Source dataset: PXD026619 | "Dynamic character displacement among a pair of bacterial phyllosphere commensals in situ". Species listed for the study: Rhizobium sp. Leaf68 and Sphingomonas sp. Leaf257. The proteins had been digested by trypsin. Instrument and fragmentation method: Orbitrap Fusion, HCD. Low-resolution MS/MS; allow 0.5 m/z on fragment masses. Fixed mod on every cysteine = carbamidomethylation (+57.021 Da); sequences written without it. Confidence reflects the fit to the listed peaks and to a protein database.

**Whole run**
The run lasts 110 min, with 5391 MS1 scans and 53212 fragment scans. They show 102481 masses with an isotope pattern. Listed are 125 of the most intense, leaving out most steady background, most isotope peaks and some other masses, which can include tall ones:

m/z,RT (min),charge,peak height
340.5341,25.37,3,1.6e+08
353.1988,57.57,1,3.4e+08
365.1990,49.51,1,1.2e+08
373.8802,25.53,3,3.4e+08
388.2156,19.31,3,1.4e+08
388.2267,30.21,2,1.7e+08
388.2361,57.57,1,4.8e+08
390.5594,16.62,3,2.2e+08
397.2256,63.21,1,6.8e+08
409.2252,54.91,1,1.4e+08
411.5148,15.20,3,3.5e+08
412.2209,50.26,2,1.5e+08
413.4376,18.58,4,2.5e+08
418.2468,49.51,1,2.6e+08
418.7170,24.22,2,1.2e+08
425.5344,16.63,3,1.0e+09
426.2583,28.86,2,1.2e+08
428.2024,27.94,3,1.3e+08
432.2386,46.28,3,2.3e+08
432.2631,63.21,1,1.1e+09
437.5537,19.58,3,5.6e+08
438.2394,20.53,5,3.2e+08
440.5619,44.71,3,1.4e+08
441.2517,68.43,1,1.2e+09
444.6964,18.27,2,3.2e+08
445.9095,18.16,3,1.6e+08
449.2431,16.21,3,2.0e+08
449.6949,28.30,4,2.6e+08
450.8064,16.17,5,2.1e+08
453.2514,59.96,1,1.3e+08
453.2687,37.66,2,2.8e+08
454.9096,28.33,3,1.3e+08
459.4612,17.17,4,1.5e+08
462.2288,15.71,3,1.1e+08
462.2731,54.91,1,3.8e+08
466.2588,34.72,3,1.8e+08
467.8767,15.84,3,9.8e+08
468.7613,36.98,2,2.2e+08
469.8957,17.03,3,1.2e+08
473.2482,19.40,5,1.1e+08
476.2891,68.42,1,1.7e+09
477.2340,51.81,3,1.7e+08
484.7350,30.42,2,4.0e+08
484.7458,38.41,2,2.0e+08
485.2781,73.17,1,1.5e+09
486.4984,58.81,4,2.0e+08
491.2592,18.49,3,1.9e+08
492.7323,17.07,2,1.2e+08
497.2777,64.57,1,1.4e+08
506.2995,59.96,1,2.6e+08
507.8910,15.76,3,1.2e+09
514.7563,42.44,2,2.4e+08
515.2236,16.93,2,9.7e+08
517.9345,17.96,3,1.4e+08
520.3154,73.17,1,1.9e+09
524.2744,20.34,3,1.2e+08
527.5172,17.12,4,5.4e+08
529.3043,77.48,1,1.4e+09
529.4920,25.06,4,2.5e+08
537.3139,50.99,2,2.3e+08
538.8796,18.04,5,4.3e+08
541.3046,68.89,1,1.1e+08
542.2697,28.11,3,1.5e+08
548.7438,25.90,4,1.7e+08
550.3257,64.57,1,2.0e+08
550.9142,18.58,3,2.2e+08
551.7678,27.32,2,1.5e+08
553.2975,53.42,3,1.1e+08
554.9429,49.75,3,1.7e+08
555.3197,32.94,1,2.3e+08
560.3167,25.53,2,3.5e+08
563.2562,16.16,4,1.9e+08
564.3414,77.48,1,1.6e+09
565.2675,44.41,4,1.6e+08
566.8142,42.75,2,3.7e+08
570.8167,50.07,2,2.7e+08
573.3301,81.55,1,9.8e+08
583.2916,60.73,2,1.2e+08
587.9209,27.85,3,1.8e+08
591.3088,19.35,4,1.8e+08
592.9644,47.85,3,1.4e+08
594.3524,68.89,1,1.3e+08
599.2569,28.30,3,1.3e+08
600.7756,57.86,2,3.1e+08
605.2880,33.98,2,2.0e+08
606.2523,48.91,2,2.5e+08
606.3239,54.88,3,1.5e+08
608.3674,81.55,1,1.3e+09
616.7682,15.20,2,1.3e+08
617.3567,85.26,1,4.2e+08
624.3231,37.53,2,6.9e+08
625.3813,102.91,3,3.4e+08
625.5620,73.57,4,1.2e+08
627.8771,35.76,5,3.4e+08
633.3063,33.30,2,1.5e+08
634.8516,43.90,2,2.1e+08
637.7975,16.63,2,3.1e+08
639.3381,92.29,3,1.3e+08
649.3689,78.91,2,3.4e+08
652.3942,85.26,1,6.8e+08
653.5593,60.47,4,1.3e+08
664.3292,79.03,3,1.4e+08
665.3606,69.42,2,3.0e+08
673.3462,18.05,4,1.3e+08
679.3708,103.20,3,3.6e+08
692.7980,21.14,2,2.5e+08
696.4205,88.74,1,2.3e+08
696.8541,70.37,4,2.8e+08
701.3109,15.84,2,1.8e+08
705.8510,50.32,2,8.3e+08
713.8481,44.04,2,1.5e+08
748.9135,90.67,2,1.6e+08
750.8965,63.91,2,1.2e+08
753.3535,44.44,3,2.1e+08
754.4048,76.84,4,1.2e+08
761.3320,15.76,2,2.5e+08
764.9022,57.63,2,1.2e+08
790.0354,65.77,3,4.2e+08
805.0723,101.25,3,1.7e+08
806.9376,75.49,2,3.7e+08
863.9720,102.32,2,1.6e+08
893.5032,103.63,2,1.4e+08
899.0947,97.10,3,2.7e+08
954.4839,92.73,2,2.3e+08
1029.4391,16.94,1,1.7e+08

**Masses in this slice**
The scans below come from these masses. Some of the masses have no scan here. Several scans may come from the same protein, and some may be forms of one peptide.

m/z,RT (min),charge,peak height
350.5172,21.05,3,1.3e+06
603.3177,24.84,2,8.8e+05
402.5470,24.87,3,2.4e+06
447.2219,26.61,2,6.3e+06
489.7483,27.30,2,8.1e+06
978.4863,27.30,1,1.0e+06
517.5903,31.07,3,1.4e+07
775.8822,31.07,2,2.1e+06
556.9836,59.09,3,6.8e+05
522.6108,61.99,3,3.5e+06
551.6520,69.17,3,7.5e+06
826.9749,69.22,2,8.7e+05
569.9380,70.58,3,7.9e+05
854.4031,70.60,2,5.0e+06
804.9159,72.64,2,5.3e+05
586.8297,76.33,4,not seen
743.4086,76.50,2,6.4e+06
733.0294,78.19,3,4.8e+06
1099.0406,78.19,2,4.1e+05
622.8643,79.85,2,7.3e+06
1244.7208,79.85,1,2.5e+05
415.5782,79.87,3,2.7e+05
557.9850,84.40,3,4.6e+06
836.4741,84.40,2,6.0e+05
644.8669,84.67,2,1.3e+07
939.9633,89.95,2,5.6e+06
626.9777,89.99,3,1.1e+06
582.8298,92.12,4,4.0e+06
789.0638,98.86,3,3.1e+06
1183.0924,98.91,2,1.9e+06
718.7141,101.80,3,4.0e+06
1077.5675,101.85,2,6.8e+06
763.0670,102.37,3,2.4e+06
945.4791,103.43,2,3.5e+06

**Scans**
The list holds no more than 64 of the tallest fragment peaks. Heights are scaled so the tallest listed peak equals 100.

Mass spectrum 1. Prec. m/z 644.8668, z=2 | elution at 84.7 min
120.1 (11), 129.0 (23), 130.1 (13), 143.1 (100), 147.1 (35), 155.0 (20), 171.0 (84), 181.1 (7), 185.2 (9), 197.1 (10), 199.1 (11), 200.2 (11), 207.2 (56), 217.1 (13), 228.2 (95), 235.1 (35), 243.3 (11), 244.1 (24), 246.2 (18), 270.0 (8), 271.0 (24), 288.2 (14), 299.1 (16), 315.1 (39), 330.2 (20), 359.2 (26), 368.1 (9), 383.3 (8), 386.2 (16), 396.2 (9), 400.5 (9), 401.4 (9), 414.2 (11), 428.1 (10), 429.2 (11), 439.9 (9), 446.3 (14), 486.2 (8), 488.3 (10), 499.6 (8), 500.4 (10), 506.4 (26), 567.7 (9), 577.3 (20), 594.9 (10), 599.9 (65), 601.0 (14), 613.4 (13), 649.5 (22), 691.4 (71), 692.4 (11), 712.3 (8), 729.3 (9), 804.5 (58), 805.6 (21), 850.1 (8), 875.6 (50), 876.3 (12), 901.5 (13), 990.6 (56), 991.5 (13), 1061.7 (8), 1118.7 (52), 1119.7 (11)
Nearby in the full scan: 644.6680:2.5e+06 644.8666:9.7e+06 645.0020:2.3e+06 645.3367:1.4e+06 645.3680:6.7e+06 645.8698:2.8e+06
Assignment: VAGADALNAFLVK, probability 99%
From: Glutamyl-tRNA(Gln) amidotransferase subunit A (gatA, A0A147HVW7, Sphingomonas sanguinis)
Ion assignments: 120.1: immonium F, 143.1: a2, 147.1: y1, 171.0: b2, 200.2: a3, 228.2: b3, 246.2: y2, 299.1: b4, 359.2: y3, 386.2: a5, 396.2: b5-H2O, 414.2: b5, 488.3: y4-H2O, 506.4: y4, 577.3: y5, 691.4: y6, 692.4: y6 isotope, 712.3: b8, 804.5: y7, 805.6: y7 isotope, 875.6: y8, 990.6: y9, 991.5: y9 isotope, 1061.7: y10, 1118.7: y11, 1119.7: y11 isotope

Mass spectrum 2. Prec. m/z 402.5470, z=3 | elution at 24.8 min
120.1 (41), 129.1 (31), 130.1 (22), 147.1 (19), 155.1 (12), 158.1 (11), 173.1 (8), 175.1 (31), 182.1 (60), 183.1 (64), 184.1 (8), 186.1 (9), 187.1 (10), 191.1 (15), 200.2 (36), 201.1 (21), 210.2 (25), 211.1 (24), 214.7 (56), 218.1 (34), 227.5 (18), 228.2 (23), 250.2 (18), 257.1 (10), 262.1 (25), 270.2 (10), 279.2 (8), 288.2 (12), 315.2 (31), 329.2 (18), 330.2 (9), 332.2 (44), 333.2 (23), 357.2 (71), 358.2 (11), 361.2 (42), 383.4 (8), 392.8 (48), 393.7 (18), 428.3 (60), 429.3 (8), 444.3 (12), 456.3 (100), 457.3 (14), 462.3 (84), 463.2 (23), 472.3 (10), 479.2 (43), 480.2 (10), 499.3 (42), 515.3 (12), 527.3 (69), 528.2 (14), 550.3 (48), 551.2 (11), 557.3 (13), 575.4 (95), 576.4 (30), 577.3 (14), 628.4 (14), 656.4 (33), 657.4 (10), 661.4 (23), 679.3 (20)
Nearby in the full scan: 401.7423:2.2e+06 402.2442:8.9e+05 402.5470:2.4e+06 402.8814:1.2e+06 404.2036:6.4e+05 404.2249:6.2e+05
Assignment: AREVAEAFNAK, probability 99%
From: Glutamyl-tRNA(Gln) amidotransferase subunit A (gatA, A0A147HVW7, Sphingomonas sanguinis)
Ion assignments: 120.1: immonium F, 129.1: y1-H2O, 147.1: y1, 200.2: a2 or y2-H2O, 210.2: b2-H2O, 218.1: y2, 228.2: b2, 329.2: b6(2+) or a3, 332.2: y3, 357.2: b3, 358.2: b3 isotope, 456.3: b4, 457.3: b4 isotope, 479.2: y4, 480.2: y4 isotope, 527.3: b5, 528.2: b5 isotope, 550.3: y5, 551.2: y5 isotope, 656.4: b6, 657.4: b6 isotope, 679.3: y6

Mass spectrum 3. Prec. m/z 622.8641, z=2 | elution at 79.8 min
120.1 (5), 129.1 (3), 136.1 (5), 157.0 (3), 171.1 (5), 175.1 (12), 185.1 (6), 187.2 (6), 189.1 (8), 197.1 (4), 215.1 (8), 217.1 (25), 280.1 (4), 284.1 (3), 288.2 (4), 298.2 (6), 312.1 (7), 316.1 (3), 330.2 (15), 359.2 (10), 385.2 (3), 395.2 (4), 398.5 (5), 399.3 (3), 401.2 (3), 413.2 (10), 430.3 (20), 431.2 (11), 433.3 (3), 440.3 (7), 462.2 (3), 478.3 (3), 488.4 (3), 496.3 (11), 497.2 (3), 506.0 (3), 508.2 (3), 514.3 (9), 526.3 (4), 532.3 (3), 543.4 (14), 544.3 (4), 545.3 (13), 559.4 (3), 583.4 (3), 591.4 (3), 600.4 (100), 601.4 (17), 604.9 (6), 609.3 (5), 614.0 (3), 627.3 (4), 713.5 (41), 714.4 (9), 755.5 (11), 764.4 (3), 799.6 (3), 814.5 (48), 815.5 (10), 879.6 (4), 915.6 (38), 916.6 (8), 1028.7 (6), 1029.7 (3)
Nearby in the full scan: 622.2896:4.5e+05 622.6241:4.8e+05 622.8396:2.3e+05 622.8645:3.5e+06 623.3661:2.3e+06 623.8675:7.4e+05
Assignment: TDLTTLGIAAIR, probability 99%
From: Glutamyl-tRNA(Gln) amidotransferase subunit A (gatA, A0A147HVW7, Sphingomonas sanguinis)
Ion assignments: 157.0: y1-H2O, 175.1: y1, 189.1: a2, 217.1: b2, 288.2: y2, 312.1: b3-H2O, 330.2: b3, 359.2: y3, 413.2: b4-H2O or y4-NH3, 430.3: y4, 431.2: b4, 514.3: b5-H2O, 526.3: y5-NH3, 532.3: b5, 543.4: y5, 544.3: y5 isotope, 583.4: y6-NH3, 600.4: y6, 601.4: y6 isotope, 614.0: precursor-H2O(2+), 627.3: b6-H2O, 713.5: y7, 714.4: y7 isotope, 814.5: y8, 815.5: b8, 915.6: y9, 916.6: y9 isotope, 1028.7: y10, 1029.7: y10 isotope

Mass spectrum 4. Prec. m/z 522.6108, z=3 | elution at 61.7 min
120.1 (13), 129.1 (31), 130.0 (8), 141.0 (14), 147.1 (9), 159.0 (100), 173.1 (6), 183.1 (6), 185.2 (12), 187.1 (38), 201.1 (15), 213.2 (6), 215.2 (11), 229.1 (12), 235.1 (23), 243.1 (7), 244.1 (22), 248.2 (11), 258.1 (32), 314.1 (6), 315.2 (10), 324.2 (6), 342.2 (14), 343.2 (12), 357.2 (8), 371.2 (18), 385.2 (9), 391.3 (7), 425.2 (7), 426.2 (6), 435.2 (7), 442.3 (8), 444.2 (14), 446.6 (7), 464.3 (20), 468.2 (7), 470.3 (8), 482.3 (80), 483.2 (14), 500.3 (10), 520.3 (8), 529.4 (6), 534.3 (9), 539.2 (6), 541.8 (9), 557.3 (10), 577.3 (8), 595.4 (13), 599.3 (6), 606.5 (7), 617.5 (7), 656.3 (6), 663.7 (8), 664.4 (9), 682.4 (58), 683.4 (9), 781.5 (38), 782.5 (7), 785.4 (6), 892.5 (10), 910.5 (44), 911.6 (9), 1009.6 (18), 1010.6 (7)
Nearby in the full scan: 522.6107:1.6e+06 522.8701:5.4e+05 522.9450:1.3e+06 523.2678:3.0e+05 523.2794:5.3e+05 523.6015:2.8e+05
Assignment: DAGAEIVEVSLPHTK, probability 99%
From: Glutamyl-tRNA(Gln) amidotransferase subunit A (gatA, A0A147HVW7, Sphingomonas sanguinis)
Ion assignments: 129.1: y1-H2O, 147.1: y1, 159.0: a2, 187.1: b2, 244.1: b3, 248.2: y2, 315.2: b4, 385.2: y3, 391.3: y7(2+), 444.2: b5, 464.3: y4-H2O, 482.3: y4, 483.2: y4 isotope, 539.2: b6-H2O, 557.3: b6, 577.3: y5-H2O, 595.4: y5, 617.5: y11-H2O(2+), 656.3: b7, 664.4: y6-H2O, 682.4: y6, 683.4: y6 isotope, 781.5: y7, 782.5: y7 isotope, 785.4: b8, 892.5: y8-H2O, 910.5: y8, 911.6: y8 isotope, 1009.6: y9, 1010.6: y9 isotope

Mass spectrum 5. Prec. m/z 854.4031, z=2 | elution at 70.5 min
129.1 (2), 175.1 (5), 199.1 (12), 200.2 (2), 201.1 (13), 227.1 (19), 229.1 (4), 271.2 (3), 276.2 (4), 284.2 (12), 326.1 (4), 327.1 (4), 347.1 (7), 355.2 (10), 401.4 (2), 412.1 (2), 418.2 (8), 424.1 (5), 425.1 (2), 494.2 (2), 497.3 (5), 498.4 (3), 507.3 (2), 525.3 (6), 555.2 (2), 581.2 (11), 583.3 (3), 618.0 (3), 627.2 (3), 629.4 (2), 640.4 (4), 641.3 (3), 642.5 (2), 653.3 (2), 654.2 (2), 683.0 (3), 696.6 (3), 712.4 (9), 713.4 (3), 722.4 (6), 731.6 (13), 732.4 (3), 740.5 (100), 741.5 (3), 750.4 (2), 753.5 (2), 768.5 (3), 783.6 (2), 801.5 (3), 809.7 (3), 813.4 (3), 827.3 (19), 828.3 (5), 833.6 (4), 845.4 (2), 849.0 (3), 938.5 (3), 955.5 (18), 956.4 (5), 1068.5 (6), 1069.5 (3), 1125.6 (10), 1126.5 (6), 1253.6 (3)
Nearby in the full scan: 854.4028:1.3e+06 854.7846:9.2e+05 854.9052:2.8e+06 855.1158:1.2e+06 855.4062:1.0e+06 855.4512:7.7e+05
Assignment: DLPEGAGLQDMYAATR, probability 99%
From: Glutamyl-tRNA(Gln) amidotransferase subunit A (gatA, A0A147HVW7, Sphingomonas sanguinis)
Ion assignments: 175.1: y1, 201.1: a2, 229.1: b2, 276.2: y2, 326.1: b3, 347.1: y3, 418.2: y4, 494.2: b5-H2O, 555.2: a6, 581.2: y5, 583.3: b6, 640.4: b7, 712.4: y6, 713.4: y6 isotope, 731.6: y14-H2O(2+), 740.5: y14(2+), 753.5: b8, 827.3: y7, 828.3: y7 isotope, 845.4: precursor-H2O(2+), 955.5: y8, 956.4: y8 isotope, 1068.5: y9, 1069.5: y9 isotope, 1125.6: y10, 1126.5: y10 isotope, 1253.6: y12

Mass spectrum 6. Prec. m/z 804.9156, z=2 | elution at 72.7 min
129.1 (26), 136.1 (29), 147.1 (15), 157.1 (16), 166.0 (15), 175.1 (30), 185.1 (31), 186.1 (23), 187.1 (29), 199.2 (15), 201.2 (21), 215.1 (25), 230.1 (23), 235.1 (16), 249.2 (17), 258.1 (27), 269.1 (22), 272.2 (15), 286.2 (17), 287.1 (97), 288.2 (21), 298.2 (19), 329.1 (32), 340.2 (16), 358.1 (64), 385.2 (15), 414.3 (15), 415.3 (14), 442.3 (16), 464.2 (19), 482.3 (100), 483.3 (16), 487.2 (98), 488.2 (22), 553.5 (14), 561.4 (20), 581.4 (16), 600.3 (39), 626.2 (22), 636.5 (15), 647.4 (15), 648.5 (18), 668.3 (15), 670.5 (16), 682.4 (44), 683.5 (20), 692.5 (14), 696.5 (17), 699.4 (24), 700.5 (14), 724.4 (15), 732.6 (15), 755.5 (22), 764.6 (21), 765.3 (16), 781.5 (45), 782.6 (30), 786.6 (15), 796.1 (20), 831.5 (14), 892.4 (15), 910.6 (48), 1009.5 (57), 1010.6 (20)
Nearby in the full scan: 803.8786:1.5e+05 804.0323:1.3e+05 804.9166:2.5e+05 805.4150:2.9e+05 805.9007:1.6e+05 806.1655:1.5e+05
Relative to scan 4, this peptide measures about 43.01 Da heavier. Shared peaks include that scan's y1, y3, y4, y6, y7, y8 and y9. Shifted by that mass: that scan's b2 to 230.1, b3 to 287.1, b4 to 358.1, b5 to 487.2, b6 to 600.3.
Assignment: [+43.0058]-DAGAEIVEVSLPHTK, probability 80%
From: Glutamyl-tRNA(Gln) amidotransferase subunit A (gatA, A0A147HVW7, Sphingomonas sanguinis), if the peptide is right
Ion assignments: 129.1: y1-H2O, 147.1: y1, 230.1: b2, 269.1: b3-H2O, 287.1: b3, 340.2: b4-H2O, 358.1: b4, 385.2: y3, 482.3: y4, 483.3: y4 isotope, 487.2: b5, 488.2: b5 isotope, 600.3: b6, 682.4: y6, 683.5: y6 isotope, 699.4: b7, 700.5: b7 isotope, 781.5: y7, 796.1: precursor-H2O(2+), 910.6: y8, 1009.5: y9, 1010.6: y9 isotope

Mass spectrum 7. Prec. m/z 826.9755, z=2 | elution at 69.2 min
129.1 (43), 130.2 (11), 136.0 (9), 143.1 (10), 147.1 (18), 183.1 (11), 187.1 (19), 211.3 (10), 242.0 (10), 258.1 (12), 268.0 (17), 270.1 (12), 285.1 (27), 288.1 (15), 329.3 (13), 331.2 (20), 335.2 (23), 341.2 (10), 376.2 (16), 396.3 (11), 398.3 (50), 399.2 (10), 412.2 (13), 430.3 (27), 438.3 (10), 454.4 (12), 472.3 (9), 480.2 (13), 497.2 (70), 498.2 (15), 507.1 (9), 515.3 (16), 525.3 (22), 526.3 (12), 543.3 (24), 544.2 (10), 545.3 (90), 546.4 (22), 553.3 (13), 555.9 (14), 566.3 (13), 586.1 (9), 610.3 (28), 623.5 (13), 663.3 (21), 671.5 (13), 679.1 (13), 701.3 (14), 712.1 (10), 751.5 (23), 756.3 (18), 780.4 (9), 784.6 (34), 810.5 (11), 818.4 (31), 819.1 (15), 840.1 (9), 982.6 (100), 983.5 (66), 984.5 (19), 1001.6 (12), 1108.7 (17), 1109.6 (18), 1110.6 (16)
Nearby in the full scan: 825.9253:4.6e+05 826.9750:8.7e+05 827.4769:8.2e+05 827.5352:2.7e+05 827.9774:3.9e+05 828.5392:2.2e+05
Assignment: AAGETLKPLAGVPIGMK, probability 99%
From: Glutamyl-tRNA(Gln) amidotransferase subunit A (gatA, A0A147HVW7, Sphingomonas sanguinis)
Ion assignments: 129.1: y1-H2O, 143.1: b2, 147.1: y1, 329.3: b4, 335.2: y3, 412.2: b5-H2O, 430.3: b5 or y4-H2O, 515.3: a6, 525.3: b6-H2O, 543.3: b6, 544.2: b6 isotope, 545.3: y5, 546.4: y5 isotope, 555.9: y11(2+), 671.5: b7, 701.3: y7, 818.4: precursor-H2O(2+), 982.6: y10, 983.5: y10 isotope, 1108.7: b12

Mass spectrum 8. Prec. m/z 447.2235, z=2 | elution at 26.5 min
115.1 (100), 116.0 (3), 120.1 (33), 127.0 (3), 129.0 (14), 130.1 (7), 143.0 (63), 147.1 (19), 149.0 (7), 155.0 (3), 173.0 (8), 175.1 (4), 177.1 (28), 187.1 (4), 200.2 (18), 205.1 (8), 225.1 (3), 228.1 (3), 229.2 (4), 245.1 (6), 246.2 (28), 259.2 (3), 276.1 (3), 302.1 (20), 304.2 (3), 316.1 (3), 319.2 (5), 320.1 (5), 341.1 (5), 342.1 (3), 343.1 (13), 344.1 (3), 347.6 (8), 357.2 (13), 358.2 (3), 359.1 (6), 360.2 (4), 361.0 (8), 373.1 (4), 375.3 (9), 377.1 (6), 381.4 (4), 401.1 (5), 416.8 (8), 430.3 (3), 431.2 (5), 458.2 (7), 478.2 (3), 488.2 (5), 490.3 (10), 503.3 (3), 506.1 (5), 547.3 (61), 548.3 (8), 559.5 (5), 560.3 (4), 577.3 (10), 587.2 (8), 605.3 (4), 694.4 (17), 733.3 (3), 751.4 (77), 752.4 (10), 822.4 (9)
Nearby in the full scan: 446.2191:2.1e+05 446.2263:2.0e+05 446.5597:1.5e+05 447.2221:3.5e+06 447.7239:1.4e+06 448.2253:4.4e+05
Assignment: AAGFGDEVK, probability 99%
From: Glutamyl-tRNA(Gln) amidotransferase subunit A (gatA, A0A147HVW7, Sphingomonas sanguinis)
Ion assignments: 115.1: a2, 120.1: immonium F, 129.0: y1-H2O, 143.0: b2, 147.1: y1, 200.2: b3, 229.2: y2-NH3, 246.2: y2, 319.2: a4, 347.6: y6(2+), 357.2: y3-H2O, 375.3: y3, 490.3: y4, 547.3: y5, 548.3: y5 isotope, 694.4: y6, 733.3: y7-H2O, 751.4: y7, 752.4: y7 isotope, 822.4: y8

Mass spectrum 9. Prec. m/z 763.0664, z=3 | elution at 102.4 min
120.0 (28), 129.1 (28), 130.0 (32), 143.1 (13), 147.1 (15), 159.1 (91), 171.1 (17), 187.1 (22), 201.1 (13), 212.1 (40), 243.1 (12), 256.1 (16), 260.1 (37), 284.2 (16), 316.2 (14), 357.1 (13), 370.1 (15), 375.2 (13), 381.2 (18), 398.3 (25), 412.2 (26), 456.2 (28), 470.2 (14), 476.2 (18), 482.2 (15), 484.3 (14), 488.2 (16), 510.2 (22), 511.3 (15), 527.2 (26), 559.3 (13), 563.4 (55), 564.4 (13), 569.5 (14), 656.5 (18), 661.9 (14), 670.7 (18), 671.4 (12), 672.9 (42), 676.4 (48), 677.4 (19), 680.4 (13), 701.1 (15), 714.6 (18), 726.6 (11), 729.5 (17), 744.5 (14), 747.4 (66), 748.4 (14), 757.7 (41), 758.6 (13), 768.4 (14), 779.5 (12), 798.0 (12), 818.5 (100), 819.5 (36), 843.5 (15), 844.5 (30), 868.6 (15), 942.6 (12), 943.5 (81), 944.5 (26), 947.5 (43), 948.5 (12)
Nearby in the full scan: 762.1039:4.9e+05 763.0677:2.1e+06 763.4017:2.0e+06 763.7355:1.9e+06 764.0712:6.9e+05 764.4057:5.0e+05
Assignment: DATSLKLDVPNWEAALSTDLK, probability 99%
From: Glutamyl-tRNA(Gln) amidotransferase subunit A (gatA, A0A147HVW7, Sphingomonas sanguinis)
Ion assignments: 147.1: y1, 159.1: immonium W, 187.1: b2, 260.1: a3 or y2, 375.2: y3 or b4, 476.2: y4, 488.2: b5, 563.4: y5, 564.4: y5 isotope, 672.9: y12(2+), 676.4: y6, 677.4: y6 isotope, 726.6: b13-H2O(2+), 729.5: b7, 747.4: y7, 748.4: y7 isotope, 818.5: y8, 819.5: y8 isotope, 844.5: b8, 943.5: b9, 944.5: b9 isotope, 947.5: y9, 948.5: y9 isotope

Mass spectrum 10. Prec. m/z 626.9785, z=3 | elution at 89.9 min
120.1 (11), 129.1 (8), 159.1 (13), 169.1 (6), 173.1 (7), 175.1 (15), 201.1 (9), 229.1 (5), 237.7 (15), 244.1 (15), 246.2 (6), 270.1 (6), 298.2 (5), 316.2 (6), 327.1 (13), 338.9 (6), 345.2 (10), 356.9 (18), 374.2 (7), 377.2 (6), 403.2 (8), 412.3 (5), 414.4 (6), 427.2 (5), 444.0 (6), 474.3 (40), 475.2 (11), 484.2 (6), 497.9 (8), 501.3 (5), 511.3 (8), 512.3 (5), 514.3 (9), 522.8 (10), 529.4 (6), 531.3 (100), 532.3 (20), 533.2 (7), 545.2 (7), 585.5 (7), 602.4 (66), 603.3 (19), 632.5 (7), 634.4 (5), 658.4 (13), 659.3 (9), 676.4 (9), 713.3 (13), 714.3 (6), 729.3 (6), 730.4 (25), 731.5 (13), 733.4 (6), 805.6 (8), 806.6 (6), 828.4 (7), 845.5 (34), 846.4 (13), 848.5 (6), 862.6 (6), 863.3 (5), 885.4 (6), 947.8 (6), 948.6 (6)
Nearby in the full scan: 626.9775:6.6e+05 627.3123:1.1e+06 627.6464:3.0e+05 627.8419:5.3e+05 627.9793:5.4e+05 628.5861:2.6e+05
Assignment: WGTIAFASSLDQAGPMAR, probability 99%
From: Glutamyl-tRNA(Gln) amidotransferase subunit A (gatA, A0A147HVW7, Sphingomonas sanguinis)
Ion assignments: 120.1: immonium F, 159.1: immonium W, 175.1: y1, 229.1: y2-NH3, 237.7: y4(2+), 244.1: b2, 246.2: y2, 327.1: b3-H2O, 345.2: b3, 377.2: y3, 474.3: y4, 475.2: y4 isotope, 501.3: a5, 511.3: b5-H2O, 514.3: y5-NH3 or y10-H2O(2+), 529.4: b5, 531.3: y5, 532.3: y5 isotope, 602.4: y6, 603.3: y6 isotope, 658.4: b6-H2O, 676.4: b6, 713.3: y7-NH3, 714.3: y7-NH3 isotope, 730.4: y7, 731.5: y7 isotope, 828.4: y8-NH3, 845.5: y8, 846.4: y8 isotope

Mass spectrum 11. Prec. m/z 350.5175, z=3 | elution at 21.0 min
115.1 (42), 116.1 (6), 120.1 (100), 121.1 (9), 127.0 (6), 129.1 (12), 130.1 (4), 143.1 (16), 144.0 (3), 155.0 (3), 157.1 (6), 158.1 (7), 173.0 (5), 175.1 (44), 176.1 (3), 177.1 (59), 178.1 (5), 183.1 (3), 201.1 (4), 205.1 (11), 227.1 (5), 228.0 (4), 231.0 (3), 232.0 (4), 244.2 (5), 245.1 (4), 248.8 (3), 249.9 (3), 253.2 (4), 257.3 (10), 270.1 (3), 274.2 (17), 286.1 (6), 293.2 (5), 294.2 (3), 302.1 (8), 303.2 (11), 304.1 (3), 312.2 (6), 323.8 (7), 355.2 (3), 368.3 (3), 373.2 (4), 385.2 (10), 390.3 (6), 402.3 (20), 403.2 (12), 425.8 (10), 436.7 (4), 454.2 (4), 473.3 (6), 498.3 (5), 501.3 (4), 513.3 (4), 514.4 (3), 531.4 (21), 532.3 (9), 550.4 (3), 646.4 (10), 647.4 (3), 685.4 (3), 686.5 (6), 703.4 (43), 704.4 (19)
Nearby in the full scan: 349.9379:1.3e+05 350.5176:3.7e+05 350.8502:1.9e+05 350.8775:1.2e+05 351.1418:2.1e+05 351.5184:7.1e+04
Relative to scan 8, the neutral mass is about 156.10 Da heavier. Recurring here: scan 8's b2. Moved by the same mass: scan 8's y1 to 303.2 (y2 here), y2 to 402.3 (y3 here), y3 to 531.4 (y4 here), y4 to 646.4 (y5 here), y5 to 703.4 (y6 here).
Assignment: AAGFGDEVKR, probability 99%
From: Glutamyl-tRNA(Gln) amidotransferase subunit A (gatA, A0A147HVW7, Sphingomonas sanguinis)
Ion assignments: 115.1: a2, 120.1: immonium F, 143.1: b2, 157.1: y1-H2O, 158.1: y1-NH3, 175.1: y1, 303.2: y2, 323.8: y5(2+), 385.2: y3-NH3, 402.3: y3, 425.8: y7(2+), 454.2: y8(2+), 513.3: y4-H2O, 531.4: y4, 532.3: y4 isotope, 646.4: y5, 647.4: y5 isotope, 703.4: y6, 704.4: y6 isotope

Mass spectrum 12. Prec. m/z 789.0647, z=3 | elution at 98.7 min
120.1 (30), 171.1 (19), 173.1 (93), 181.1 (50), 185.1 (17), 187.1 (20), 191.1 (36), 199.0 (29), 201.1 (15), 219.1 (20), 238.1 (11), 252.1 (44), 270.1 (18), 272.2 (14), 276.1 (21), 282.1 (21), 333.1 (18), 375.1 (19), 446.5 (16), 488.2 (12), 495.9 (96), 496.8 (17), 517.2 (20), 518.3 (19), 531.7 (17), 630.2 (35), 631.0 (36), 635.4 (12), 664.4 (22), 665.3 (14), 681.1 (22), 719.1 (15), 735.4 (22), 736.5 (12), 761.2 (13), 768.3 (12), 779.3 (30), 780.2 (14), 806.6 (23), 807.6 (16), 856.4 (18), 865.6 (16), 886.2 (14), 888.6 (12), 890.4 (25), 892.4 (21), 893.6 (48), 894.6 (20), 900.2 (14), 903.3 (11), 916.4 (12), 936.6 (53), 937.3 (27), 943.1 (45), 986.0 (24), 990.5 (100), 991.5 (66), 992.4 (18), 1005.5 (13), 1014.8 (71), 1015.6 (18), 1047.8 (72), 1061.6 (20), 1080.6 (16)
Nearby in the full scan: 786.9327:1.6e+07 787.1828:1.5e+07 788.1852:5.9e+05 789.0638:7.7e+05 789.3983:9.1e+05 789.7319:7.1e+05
Assignment: AFGECDVLLTPTAPSAAFALGEK, probability 99%
From: a variant or close relative of Glutamyl-tRNA(Gln) amidotransferase subunit A (gatA, A0A147HVW7, Sphingomonas sanguinis)
Ion assignments: 120.1: immonium F, 191.1: a2, 201.1: b2-H2O, 219.1: b2, 276.1: b3 or y2, 333.1: y3, 495.9: y10(2+), 517.2: y5, 630.2: y13(2+), 664.4: y6, 681.1: y14(2+), 735.4: y7, 736.5: y7 isotope, 779.3: b7, 780.2: b7 isotope, 892.4: b8, 893.6: y9, 894.6: y9 isotope, 990.5: y10, 991.5: y10 isotope, 1005.5: b9, 1061.6: y11

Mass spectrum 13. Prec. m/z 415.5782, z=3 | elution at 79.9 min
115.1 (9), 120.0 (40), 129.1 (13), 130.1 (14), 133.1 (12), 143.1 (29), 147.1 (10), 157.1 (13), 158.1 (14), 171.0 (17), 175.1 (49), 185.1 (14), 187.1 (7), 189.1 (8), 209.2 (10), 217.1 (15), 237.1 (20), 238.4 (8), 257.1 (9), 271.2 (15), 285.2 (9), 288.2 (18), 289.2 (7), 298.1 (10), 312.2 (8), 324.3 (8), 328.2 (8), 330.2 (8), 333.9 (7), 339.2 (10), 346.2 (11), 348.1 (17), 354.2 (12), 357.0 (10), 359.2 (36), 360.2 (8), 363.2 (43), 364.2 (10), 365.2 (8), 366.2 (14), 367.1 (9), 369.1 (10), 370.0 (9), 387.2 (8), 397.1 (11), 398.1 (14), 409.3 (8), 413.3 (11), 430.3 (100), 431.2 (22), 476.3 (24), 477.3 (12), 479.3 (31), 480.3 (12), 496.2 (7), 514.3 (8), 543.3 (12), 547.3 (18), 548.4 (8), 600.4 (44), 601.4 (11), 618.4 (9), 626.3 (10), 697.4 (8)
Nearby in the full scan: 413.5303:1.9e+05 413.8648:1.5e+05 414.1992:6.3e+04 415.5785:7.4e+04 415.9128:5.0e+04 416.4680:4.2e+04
Same neutral mass as scan 3, at another charge and at about the same time. The peaks in common include that scan's b2, b3, y1, y2, y3, y4, y5 and y6.
Assignment: TDLTTLGIAAIR, probability 99%
From: Glutamyl-tRNA(Gln) amidotransferase subunit A (gatA, A0A147HVW7, Sphingomonas sanguinis)
Ion assignments: 157.1: y1-H2O, 158.1: y1-NH3, 175.1: y1, 189.1: a2, 217.1: b2, 271.2: y2-NH3, 288.2: y2, 312.2: b3-H2O, 330.2: b3, 359.2: y3, 360.2: y3 isotope, 413.3: y4-NH3 or b4-H2O, 430.3: y4, 479.3: b10(2+), 514.3: b5-H2O, 543.3: y5, 600.4: y6, 601.4: y6 isotope

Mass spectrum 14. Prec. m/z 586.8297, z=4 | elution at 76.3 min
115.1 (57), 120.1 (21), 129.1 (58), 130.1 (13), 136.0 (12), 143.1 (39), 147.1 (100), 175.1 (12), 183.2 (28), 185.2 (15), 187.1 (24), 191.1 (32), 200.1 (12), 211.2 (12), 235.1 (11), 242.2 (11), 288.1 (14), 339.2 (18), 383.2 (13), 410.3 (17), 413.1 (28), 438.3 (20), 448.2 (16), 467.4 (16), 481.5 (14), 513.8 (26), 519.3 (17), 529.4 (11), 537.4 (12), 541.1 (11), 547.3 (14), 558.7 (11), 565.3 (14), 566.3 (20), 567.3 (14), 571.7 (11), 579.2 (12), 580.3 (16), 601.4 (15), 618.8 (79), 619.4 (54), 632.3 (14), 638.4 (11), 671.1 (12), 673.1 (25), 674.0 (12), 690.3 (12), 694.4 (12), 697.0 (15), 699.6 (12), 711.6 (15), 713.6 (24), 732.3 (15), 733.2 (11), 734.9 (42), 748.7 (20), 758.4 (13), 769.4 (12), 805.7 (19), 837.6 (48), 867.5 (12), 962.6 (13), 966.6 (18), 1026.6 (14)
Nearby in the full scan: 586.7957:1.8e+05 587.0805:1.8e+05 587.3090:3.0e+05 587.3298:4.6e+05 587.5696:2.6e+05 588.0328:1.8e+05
Relative to scan 7, the neutral mass is about 691.35 Da heavier. Recurring here: scan 7's b2 and y1. Shifted by that mass: scan 7's y3 to 1026.6 (y9 here).
Assignment: AAGETLKPLAGVPIGM[+15.9949]KDLFATK, probability 99%
From: Glutamyl-tRNA(Gln) amidotransferase subunit A (gatA, A0A147HVW7, Sphingomonas sanguinis)
Ion assignments: 115.1: a2, 120.1: immonium F, 129.1: y1-H2O, 143.1: b2, 147.1: y1, 200.1: b3, 448.2: y4-H2O, 513.8: y9(2+), 579.2: y5, 618.8: y11(2+), 694.4: y6, 697.0: y13(2+), 732.3: y14(2+), 734.9: y21(3+), 837.6: y16(2+), 1026.6: y9

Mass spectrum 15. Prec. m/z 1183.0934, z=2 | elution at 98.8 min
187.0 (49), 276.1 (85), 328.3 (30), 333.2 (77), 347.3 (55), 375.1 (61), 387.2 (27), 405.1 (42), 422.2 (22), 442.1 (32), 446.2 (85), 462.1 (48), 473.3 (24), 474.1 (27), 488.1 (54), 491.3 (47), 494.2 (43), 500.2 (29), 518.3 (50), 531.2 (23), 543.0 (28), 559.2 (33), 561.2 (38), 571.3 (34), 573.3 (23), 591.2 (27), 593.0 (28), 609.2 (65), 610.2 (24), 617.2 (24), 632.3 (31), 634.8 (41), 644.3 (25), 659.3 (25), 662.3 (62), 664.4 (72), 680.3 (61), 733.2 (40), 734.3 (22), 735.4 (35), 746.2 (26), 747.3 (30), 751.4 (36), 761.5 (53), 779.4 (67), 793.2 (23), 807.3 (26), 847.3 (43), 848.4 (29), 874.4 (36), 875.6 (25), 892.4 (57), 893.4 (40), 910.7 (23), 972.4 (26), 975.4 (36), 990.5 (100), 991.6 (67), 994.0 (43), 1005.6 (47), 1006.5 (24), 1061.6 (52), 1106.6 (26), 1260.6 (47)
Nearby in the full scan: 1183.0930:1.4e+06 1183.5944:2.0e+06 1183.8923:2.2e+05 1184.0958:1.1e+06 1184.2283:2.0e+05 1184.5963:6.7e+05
Same neutral mass as scan 12, at another charge and at about the same time. Shared peaks include that scan's b7, b8, b9, y3, y6, y7, y10 and y11.
Assignment: AFGECDVLLTPTAPSAAFALGEK, probability 99%
From: a variant or close relative of Glutamyl-tRNA(Gln) amidotransferase subunit A (gatA, A0A147HVW7, Sphingomonas sanguinis)
Ion assignments: 276.1: y2 or b3, 333.2: y3, 387.2: b4-H2O, 405.1: b4, 446.2: y4, 500.2: y5-NH3, 531.2: y11(2+), 662.3: b6-H2O, 664.4: y6, 680.3: b6, 735.4: y7, 779.4: b7, 874.4: b8-H2O, 892.4: b8, 990.5: y10, 991.6: y10 isotope, 1005.6: b9, 1006.5: b9 isotope, 1061.6: y11, 1106.6: b10

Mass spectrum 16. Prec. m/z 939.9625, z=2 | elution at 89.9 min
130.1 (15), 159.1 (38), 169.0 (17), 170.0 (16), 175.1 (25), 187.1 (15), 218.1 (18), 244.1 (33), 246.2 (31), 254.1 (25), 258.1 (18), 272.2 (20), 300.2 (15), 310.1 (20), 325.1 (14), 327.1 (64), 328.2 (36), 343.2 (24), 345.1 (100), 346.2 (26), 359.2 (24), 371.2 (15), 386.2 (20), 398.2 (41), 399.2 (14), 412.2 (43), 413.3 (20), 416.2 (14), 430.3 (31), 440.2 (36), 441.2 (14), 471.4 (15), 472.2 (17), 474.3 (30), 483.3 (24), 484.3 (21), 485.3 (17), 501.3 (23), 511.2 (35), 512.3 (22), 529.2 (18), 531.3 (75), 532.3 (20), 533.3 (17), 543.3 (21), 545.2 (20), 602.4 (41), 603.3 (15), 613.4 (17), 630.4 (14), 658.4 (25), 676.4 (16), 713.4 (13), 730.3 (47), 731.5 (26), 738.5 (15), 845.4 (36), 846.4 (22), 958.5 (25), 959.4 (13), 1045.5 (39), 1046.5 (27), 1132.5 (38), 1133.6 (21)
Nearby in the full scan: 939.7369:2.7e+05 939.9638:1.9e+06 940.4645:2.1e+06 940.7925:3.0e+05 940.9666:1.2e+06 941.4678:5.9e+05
The same neutral mass as scan 10, at another charge and at about the same time. Shared peaks include that scan's b6, y1, y2, y4, y5, y6, y7 and y8.
Assignment: WGTIAFASSLDQAGPMAR, probability 99%
From: Glutamyl-tRNA(Gln) amidotransferase subunit A (gatA, A0A147HVW7, Sphingomonas sanguinis)
Ion assignments: 175.1: y1, 244.1: b2, 246.2: y2, 327.1: b3-H2O, 345.1: b3, 359.2: y3-H2O, 430.3: a4, 440.2: b4-H2O, 441.2: b4-H2O isotope, 474.3: y4, 501.3: a5, 511.2: b5-H2O, 529.2: b5, 531.3: y5, 532.3: y5 isotope, 602.4: y6, 603.3: y6 isotope, 658.4: b6-H2O, 676.4: b6, 713.4: y7-NH3, 730.3: y7, 731.5: y7 isotope, 845.4: y8, 846.4: y8 isotope, 958.5: y9, 959.4: y9 isotope, 1045.5: y10, 1046.5: y10 isotope, 1132.5: y11, 1133.6: y11 isotope

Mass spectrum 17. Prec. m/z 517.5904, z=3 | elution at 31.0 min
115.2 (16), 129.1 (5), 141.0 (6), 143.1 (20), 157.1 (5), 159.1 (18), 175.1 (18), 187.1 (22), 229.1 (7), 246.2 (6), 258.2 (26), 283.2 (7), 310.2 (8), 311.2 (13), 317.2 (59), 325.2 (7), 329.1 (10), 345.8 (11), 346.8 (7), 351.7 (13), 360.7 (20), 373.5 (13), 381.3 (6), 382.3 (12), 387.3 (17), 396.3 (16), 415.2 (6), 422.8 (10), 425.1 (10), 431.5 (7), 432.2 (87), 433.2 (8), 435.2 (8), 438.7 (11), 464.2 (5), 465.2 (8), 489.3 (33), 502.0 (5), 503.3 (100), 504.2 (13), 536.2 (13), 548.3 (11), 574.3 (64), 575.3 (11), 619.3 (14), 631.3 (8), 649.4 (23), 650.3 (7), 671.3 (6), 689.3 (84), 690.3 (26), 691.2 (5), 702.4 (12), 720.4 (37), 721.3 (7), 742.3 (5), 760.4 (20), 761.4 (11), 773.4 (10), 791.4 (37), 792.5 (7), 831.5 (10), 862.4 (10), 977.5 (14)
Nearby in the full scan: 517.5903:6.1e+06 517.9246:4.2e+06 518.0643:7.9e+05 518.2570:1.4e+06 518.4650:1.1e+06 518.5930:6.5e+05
Assignment: TPEHALAAADAADAAR, probability 99%
From: Glutamyl-tRNA(Gln) amidotransferase subunit A (gatA, A0A147HVW7, Sphingomonas sanguinis)
Ion assignments: 157.1: y1-H2O, 175.1: y1, 229.1: y2-NH3, 246.2: y2, 310.2: b3-H2O, 317.2: y3, 325.2: b6(2+), 360.7: b7(2+), 387.3: b8-H2O(2+), 396.3: b8(2+), 415.2: y4-NH3, 422.8: b9-H2O(2+), 432.2: y4, 433.2: y4 isotope, 465.2: b4, 489.3: b10(2+), 503.3: y5, 504.2: y5 isotope, 536.2: b5, 574.3: y6, 575.3: y6 isotope, 631.3: b6-H2O, 649.4: b6, 650.3: b6 isotope, 671.3: y7-H2O, 689.3: y7, 690.3: y7 isotope, 702.4: b7-H2O, 720.4: b7, 721.3: b7 isotope, 760.4: y8, 761.4: y8 isotope, 773.4: b8-H2O, 791.4: b8, 792.5: b8 isotope, 831.5: y9, 862.4: b9, 977.5: b10

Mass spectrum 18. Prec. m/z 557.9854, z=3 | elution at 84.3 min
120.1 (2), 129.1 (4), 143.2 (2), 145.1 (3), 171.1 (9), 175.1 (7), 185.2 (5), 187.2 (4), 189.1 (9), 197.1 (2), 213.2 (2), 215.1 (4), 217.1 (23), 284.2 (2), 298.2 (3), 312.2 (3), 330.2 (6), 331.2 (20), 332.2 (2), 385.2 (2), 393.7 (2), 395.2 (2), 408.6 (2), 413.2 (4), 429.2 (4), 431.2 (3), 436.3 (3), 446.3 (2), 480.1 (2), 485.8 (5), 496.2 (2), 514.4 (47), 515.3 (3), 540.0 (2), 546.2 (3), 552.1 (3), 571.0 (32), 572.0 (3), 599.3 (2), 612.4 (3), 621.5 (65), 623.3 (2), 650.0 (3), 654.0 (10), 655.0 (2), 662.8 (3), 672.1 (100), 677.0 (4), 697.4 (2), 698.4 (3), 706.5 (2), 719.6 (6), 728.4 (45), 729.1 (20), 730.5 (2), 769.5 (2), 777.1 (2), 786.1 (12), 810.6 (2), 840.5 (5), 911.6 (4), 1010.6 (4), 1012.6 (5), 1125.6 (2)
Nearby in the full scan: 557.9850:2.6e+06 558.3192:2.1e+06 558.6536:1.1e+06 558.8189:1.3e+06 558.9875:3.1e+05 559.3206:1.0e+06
Against scan 3, the neutral mass is about 427.22 Da heavier. Shared peaks include scan 3's b2, b3, b4 and y1.
Assignment: TDLTTLGIAAIRDGVR, probability 99%
From: Glutamyl-tRNA(Gln) amidotransferase subunit A (gatA, A0A147HVW7, Sphingomonas sanguinis)
Ion assignments: 175.1: y1, 189.1: a2, 217.1: b2, 312.2: b3-H2O, 330.2: b3, 331.2: y3, 413.2: b4-H2O, 431.2: b4, 446.3: y4, 485.8: y9(2+), 514.4: y10(2+), 571.0: y11(2+), 612.4: y12-H2O(2+), 621.5: y12(2+), 672.1: y13(2+), 697.4: y6-H2O, 698.4: y6-NH3, 728.4: y14(2+), 786.1: y15(2+), 840.5: y8-NH3

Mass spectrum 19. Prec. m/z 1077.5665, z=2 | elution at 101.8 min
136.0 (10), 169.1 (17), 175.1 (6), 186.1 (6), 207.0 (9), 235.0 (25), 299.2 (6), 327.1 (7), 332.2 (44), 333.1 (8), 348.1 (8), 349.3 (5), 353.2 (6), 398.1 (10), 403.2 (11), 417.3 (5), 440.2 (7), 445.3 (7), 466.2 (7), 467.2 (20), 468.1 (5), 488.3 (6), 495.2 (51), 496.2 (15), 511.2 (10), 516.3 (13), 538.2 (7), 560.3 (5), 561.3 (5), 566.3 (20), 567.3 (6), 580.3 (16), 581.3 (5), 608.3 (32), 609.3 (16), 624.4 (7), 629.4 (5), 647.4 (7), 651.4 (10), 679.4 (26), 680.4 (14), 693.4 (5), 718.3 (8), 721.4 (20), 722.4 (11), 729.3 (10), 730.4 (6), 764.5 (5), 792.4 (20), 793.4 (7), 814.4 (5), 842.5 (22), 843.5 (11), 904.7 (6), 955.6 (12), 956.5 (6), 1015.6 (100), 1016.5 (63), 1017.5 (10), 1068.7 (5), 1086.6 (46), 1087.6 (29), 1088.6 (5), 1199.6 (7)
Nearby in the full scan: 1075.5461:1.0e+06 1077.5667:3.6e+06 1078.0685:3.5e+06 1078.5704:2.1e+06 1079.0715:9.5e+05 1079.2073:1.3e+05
Assignment: YALPAYYIIAPAEASSNLAR, probability 99%
From: Glutamyl-tRNA(Gln) amidotransferase subunit A (gatA, A0A147HVW7, Sphingomonas sanguinis)
Ion assignments: 175.1: y1, 207.0: a2, 235.0: b2, 348.1: b3, 417.3: a4, 445.3: b4, 488.3: a5, 516.3: b5, 560.3: y5, 629.4: y6-H2O, 647.4: y6, 651.4: a6, 679.4: b6, 680.4: b6 isotope, 718.3: y7, 814.4: a7, 842.5: b7, 843.5: b7 isotope, 955.6: b8, 956.5: b8 isotope, 1015.6: y10, 1016.5: y10 isotope, 1086.6: y11, 1087.6: y11 isotope, 1199.6: y12

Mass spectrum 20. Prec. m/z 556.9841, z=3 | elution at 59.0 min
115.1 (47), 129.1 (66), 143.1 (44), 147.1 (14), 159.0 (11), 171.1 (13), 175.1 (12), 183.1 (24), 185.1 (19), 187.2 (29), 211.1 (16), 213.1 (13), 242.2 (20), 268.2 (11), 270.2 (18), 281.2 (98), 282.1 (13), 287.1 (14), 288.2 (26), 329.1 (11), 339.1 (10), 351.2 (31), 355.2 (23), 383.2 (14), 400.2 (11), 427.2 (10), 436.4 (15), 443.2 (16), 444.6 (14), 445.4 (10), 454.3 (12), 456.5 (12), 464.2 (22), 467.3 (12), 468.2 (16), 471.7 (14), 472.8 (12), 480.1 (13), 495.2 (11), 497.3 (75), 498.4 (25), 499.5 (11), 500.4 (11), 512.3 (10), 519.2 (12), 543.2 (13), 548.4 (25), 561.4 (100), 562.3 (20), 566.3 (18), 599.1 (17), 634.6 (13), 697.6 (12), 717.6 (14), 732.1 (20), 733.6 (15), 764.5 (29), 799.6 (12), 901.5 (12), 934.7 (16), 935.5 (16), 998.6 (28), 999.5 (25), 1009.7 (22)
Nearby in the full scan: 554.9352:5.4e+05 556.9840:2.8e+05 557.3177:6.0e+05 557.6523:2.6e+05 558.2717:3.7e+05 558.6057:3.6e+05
Compared with scan 7, the neutral mass is about 15.99 Da heavier. The peaks in common include scan 7's b2, b4 and y1. Shifted by that mass: that scan's y3 to 351.2, y5 to 561.4, y10 to 998.6.
Assignment: AAGETLKPLAGVPIGM[+15.9949]K, probability 99%
From: Glutamyl-tRNA(Gln) amidotransferase subunit A (gatA, A0A147HVW7, Sphingomonas sanguinis)
Ion assignments: 115.1: a2, 129.1: y1-H2O, 143.1: b2, 147.1: y1, 281.2: y5(2+), 329.1: b4, 351.2: y3, 464.2: y4, 543.2: b6 or y5-H2O, 561.4: y5, 562.3: y5 isotope, 799.6: y16(2+), 901.5: y9, 998.6: y10, 1009.7: b11

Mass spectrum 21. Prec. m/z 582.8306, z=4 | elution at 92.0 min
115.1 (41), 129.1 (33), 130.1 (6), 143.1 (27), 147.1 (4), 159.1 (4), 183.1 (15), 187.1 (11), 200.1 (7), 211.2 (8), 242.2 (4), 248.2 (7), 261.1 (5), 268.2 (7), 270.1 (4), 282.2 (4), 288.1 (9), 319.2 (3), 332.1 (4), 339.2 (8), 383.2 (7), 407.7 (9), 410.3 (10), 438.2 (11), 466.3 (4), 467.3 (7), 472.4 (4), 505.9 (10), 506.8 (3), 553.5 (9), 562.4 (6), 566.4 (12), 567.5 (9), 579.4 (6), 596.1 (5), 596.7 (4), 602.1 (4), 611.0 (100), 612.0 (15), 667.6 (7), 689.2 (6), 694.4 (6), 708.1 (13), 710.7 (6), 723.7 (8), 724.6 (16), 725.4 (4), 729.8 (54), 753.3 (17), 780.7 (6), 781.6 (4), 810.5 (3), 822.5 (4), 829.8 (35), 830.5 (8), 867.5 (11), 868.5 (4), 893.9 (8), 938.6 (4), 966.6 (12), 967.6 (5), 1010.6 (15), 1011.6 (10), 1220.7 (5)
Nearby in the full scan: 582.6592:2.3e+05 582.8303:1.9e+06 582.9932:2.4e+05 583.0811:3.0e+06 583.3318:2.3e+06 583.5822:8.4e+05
Compared with scan 14, the neutral mass is about 16.00 Da lighter. Shared peaks include scan 14's b2, b3, y1, y5 and y6. Shifted by that mass, divided by the ion's charge: scan 14's y9 to 1010.6, y11(2+) to 611.0, y14(2+) to 724.6, y16(2+) to 829.8, y21(3+) to 729.8.
Assignment: AAGETLKPLAGVPIGMKDLFATK, probability 99%
From: Glutamyl-tRNA(Gln) amidotransferase subunit A (gatA, A0A147HVW7, Sphingomonas sanguinis)
Ion assignments: 115.1: a2, 129.1: y1-H2O, 143.1: b2, 147.1: y1, 200.1: b3, 248.2: y2, 319.2: y3, 407.7: y11(3+), 466.3: y4, 553.5: y16(3+) or y10-H2O(2+), 579.4: y5, 611.0: y11(2+), 694.4: y6, 724.6: y14(2+), 729.8: y21(3+), 753.3: y22(3+), 822.5: y7, 829.8: y16(2+), 1010.6: y9, 1011.6: y9 isotope, 1220.7: y11

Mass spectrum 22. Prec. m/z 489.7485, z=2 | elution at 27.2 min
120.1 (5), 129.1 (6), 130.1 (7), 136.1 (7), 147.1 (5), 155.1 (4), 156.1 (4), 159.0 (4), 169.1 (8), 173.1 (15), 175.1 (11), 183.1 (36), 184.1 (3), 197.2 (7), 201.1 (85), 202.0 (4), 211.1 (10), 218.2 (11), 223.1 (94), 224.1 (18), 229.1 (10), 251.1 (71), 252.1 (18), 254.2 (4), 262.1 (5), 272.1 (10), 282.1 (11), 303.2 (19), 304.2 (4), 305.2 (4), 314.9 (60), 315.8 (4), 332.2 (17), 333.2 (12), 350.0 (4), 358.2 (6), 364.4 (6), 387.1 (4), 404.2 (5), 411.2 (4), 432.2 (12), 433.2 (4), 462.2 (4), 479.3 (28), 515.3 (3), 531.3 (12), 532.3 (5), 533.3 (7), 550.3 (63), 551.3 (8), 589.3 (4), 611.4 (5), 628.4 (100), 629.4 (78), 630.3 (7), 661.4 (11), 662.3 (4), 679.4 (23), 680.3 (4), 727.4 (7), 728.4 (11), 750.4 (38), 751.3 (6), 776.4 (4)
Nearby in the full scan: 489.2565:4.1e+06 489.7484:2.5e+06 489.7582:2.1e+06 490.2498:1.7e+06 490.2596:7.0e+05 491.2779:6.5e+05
Relative to scan 2, the neutral mass is about 227.14 Da lighter. Shared peaks include scan 2's y1, y2, y3, y4, y5 and y6. Shifted by that mass: that scan's b4 to 229.1 (b2 here).
Assignment: EVAEAFNAK, probability 99%
From: Glutamyl-tRNA(Gln) amidotransferase subunit A (gatA, A0A147HVW7, Sphingomonas sanguinis)
Ion assignments: 120.1: immonium F, 129.1: y1-H2O, 130.1: y1-NH3, 147.1: y1, 201.1: a2, 211.1: b2-H2O, 218.2: y2, 229.1: b2, 272.1: a3, 282.1: b3-H2O, 332.2: y3, 411.2: b4-H2O, 462.2: y4-NH3, 479.3: y4, 533.3: y5-NH3, 550.3: y5, 551.3: y5 isotope, 661.4: y6-H2O, 679.4: y6, 680.3: y6 isotope, 750.4: y7, 751.3: y7 isotope

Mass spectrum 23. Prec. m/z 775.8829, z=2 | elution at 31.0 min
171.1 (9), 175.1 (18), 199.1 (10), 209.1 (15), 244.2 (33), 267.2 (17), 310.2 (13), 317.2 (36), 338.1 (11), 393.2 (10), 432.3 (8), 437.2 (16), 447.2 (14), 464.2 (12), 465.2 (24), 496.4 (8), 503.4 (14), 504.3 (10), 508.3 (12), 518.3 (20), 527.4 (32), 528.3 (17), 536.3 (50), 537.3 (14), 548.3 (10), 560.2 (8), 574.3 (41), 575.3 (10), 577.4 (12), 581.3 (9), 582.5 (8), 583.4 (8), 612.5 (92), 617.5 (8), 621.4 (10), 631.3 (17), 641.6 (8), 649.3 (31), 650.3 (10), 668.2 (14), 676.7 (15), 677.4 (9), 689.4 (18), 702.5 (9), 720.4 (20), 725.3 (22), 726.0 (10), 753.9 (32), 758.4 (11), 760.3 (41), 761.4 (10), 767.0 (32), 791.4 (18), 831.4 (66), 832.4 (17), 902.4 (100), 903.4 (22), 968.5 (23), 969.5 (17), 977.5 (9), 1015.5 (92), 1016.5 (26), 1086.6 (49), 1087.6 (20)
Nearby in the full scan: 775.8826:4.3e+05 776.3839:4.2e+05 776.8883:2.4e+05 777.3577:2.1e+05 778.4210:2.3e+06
Same neutral mass as scan 17, at another charge and at about the same time. Shared peaks include that scan's y1, y3, y4, y5, y6, y7, y8 and y9.
Assignment: TPEHALAAADAADAAR, probability 99%
From: Glutamyl-tRNA(Gln) amidotransferase subunit A (gatA, A0A147HVW7, Sphingomonas sanguinis)
Ion assignments: 171.1: a2, 175.1: y1, 199.1: b2, 310.2: b3-H2O, 317.2: y3, 432.3: y4, 437.2: a4, 447.2: b4-H2O, 465.2: b4, 503.4: y5, 508.3: y11(2+) or a5, 518.3: b5-H2O, 536.3: b5, 537.3: b5 isotope, 574.3: y6, 575.3: y6 isotope, 612.5: y13(2+), 621.4: a6, 631.3: b6-H2O, 649.3: b6, 650.3: b6 isotope, 689.4: y7, 702.5: b7-H2O, 720.4: b7, 725.3: y15(2+), 760.3: y8, 761.4: y8 isotope, 767.0: precursor-H2O(2+), 791.4: b8, 831.4: y9, 832.4: y9 isotope, 902.4: y10, 903.4: y10 isotope, 977.5: b10, 1015.5: y11, 1016.5: y11 isotope, 1086.6: y12, 1087.6: y12 isotope

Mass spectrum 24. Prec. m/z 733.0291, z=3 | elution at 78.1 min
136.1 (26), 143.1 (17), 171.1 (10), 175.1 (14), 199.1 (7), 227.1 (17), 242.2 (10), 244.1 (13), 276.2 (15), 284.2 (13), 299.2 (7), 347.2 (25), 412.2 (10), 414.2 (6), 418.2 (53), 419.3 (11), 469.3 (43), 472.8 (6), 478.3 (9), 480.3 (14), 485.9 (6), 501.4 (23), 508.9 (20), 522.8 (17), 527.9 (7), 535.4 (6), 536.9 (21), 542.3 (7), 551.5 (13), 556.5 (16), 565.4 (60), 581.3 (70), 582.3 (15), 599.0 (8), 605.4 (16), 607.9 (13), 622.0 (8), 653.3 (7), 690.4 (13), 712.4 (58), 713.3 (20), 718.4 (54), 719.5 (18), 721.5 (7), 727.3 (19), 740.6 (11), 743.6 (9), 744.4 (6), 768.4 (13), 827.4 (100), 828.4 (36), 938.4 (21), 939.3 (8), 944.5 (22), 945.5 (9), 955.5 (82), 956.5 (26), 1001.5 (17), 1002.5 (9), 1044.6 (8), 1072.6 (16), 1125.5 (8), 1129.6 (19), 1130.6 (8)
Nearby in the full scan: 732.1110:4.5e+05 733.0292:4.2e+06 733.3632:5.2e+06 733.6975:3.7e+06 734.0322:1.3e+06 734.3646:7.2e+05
Against scan 5, this peptide measures about 489.27 Da heavier. Shared peaks include that scan's y3, y4, y5, y6, y7, y8, y10 and y14(2+). Shifted by that mass: scan 5's b2 to 718.4 (b6 here), b6 to 1072.6 (b10 here), b7 to 1129.6 (b11 here).
Assignment: YGLRDLPEGAGLQDMYAATR, probability 99%
From: Glutamyl-tRNA(Gln) amidotransferase subunit A (gatA, A0A147HVW7, Sphingomonas sanguinis)
Ion assignments: 136.1: immonium Y, 175.1: y1, 276.2: y2, 347.2: y3, 414.2: y7(2+), 418.2: y4, 419.3: y4 isotope, 472.8: b8(2+), 478.3: y8(2+), 501.4: b9(2+), 527.9: b10-H2O(2+), 536.9: b10(2+), 556.5: b11-H2O(2+), 565.4: b11(2+), 581.3: y5, 582.3: y5 isotope, 599.0: y11(2+), 605.4: b5, 622.0: b12(2+), 690.4: a6, 712.4: y6, 713.3: y6 isotope, 718.4: b6, 719.5: b6 isotope, 727.3: precursor-H2O(3+), 740.6: y14(2+), 743.6: b14(2+), 827.4: y7, 828.4: y7 isotope, 938.4: y8-NH3, 939.3: y8-NH3 isotope, 944.5: b8, 945.5: b8 isotope, 955.5: y8, 956.5: y8 isotope, 1001.5: b9, 1002.5: b9 isotope, 1044.6: a10, 1072.6: b10, 1125.5: y10, 1129.6: b11, 1130.6: b11 isotope

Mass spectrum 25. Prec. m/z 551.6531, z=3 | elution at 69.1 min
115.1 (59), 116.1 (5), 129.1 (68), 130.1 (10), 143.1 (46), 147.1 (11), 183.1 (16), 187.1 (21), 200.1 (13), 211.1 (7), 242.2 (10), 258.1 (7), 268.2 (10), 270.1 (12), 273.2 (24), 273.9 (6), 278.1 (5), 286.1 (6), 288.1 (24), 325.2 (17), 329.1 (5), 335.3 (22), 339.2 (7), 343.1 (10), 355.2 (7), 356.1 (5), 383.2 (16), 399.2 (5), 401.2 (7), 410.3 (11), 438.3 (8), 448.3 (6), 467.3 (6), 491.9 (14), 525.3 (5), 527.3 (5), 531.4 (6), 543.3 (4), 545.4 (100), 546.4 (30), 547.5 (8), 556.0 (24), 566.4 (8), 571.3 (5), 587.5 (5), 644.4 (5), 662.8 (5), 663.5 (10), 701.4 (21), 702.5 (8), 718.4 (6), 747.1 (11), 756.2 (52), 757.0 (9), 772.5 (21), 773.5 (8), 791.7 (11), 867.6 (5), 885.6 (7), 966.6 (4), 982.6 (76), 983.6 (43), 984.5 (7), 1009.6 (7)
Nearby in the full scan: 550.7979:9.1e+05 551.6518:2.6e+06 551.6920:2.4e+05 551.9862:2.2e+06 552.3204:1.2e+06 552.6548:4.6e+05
Same neutral mass as scan 7, at another charge and at about the same time. Recurring here: scan 7's b4, b6, y1, y3, y5, y7, y10 and y11(2+).
Assignment: AAGETLKPLAGVPIGMK, probability 99%
From: Glutamyl-tRNA(Gln) amidotransferase subunit A (gatA, A0A147HVW7, Sphingomonas sanguinis)
Ion assignments: 115.1: a2, 129.1: y1-H2O, 143.1: b2, 147.1: y1, 200.1: b3, 273.2: y5(2+), 278.1: y2, 329.1: b4, 335.3: y3, 448.3: y4, 491.9: y10(2+), 525.3: b6-H2O, 527.3: y5-H2O, 543.3: b6, 545.4: y5, 546.4: y5 isotope, 556.0: y11(2+), 644.4: y6, 701.4: y7, 702.5: y7 isotope, 718.4: y14-H2O(2+), 747.1: y15-H2O(2+), 756.2: y15(2+), 772.5: y8, 773.5: y8 isotope, 791.7: y16(2+), 885.6: y9, 982.6: y10, 983.6: y10 isotope, 1009.6: b11

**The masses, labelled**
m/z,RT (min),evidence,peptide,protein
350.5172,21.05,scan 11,AAGFGDEVKR,gatA
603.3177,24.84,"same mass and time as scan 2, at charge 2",AREVAEAFNAK,gatA
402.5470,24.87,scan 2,AREVAEAFNAK,gatA
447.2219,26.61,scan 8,AAGFGDEVK,gatA
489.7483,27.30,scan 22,EVAEAFNAK,gatA
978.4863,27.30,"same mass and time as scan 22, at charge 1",EVAEAFNAK,gatA
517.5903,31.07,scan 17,TPEHALAAADAADAAR,gatA
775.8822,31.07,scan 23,TPEHALAAADAADAAR,gatA
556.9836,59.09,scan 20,AAGETLKPLAGVPIGM[+15.9949]K,gatA
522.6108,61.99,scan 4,DAGAEIVEVSLPHTK,gatA
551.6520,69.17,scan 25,AAGETLKPLAGVPIGMK,gatA
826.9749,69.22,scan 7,AAGETLKPLAGVPIGMK,gatA
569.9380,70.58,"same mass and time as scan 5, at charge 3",DLPEGAGLQDMYAATR,gatA
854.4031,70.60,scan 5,DLPEGAGLQDMYAATR,gatA
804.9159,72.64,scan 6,[+43.0058]-DAGAEIVEVSLPHTK (uncertain),"gatA, if the peptide is right"
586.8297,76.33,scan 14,AAGETLKPLAGVPIGM[+15.9949]KDLFATK,gatA
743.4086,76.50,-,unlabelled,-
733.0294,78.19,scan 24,YGLRDLPEGAGLQDMYAATR,gatA
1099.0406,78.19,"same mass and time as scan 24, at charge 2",YGLRDLPEGAGLQDMYAATR,gatA
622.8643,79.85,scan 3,TDLTTLGIAAIR,gatA
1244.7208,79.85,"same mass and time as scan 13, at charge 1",TDLTTLGIAAIR,gatA
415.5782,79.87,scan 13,TDLTTLGIAAIR,gatA
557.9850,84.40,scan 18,TDLTTLGIAAIRDGVR,gatA
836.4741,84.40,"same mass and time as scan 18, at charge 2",TDLTTLGIAAIRDGVR,gatA
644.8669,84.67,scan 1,VAGADALNAFLVK,gatA
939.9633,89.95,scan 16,WGTIAFASSLDQAGPMAR,gatA
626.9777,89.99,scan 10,WGTIAFASSLDQAGPMAR,gatA
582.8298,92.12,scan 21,AAGETLKPLAGVPIGMKDLFATK,gatA
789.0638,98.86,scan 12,AFGECDVLLTPTAPSAAFALGEK,a variant or close relative of gatA
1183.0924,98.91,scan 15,AFGECDVLLTPTAPSAAFALGEK,a variant or close relative of gatA
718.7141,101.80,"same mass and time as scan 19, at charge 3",YALPAYYIIAPAEASSNLAR,gatA
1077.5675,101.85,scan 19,YALPAYYIIAPAEASSNLAR,gatA
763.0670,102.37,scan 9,DATSLKLDVPNWEAALSTDLK,gatA
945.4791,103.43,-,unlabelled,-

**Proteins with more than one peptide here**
- Scans 1, 2, 3, 4, 5, 7, 8, 9, 10, 11, 12, 13, 14, 15, 16, 17, 18, 19, 20, 21, 22, 23, 24 and 25: 17 peptides of Glutamyl-tRNA(Gln) amidotransferase subunit A (gatA, A0A147HVW7, Sphingomonas sanguinis) or of its close relatives. Scan 6 may belong here too.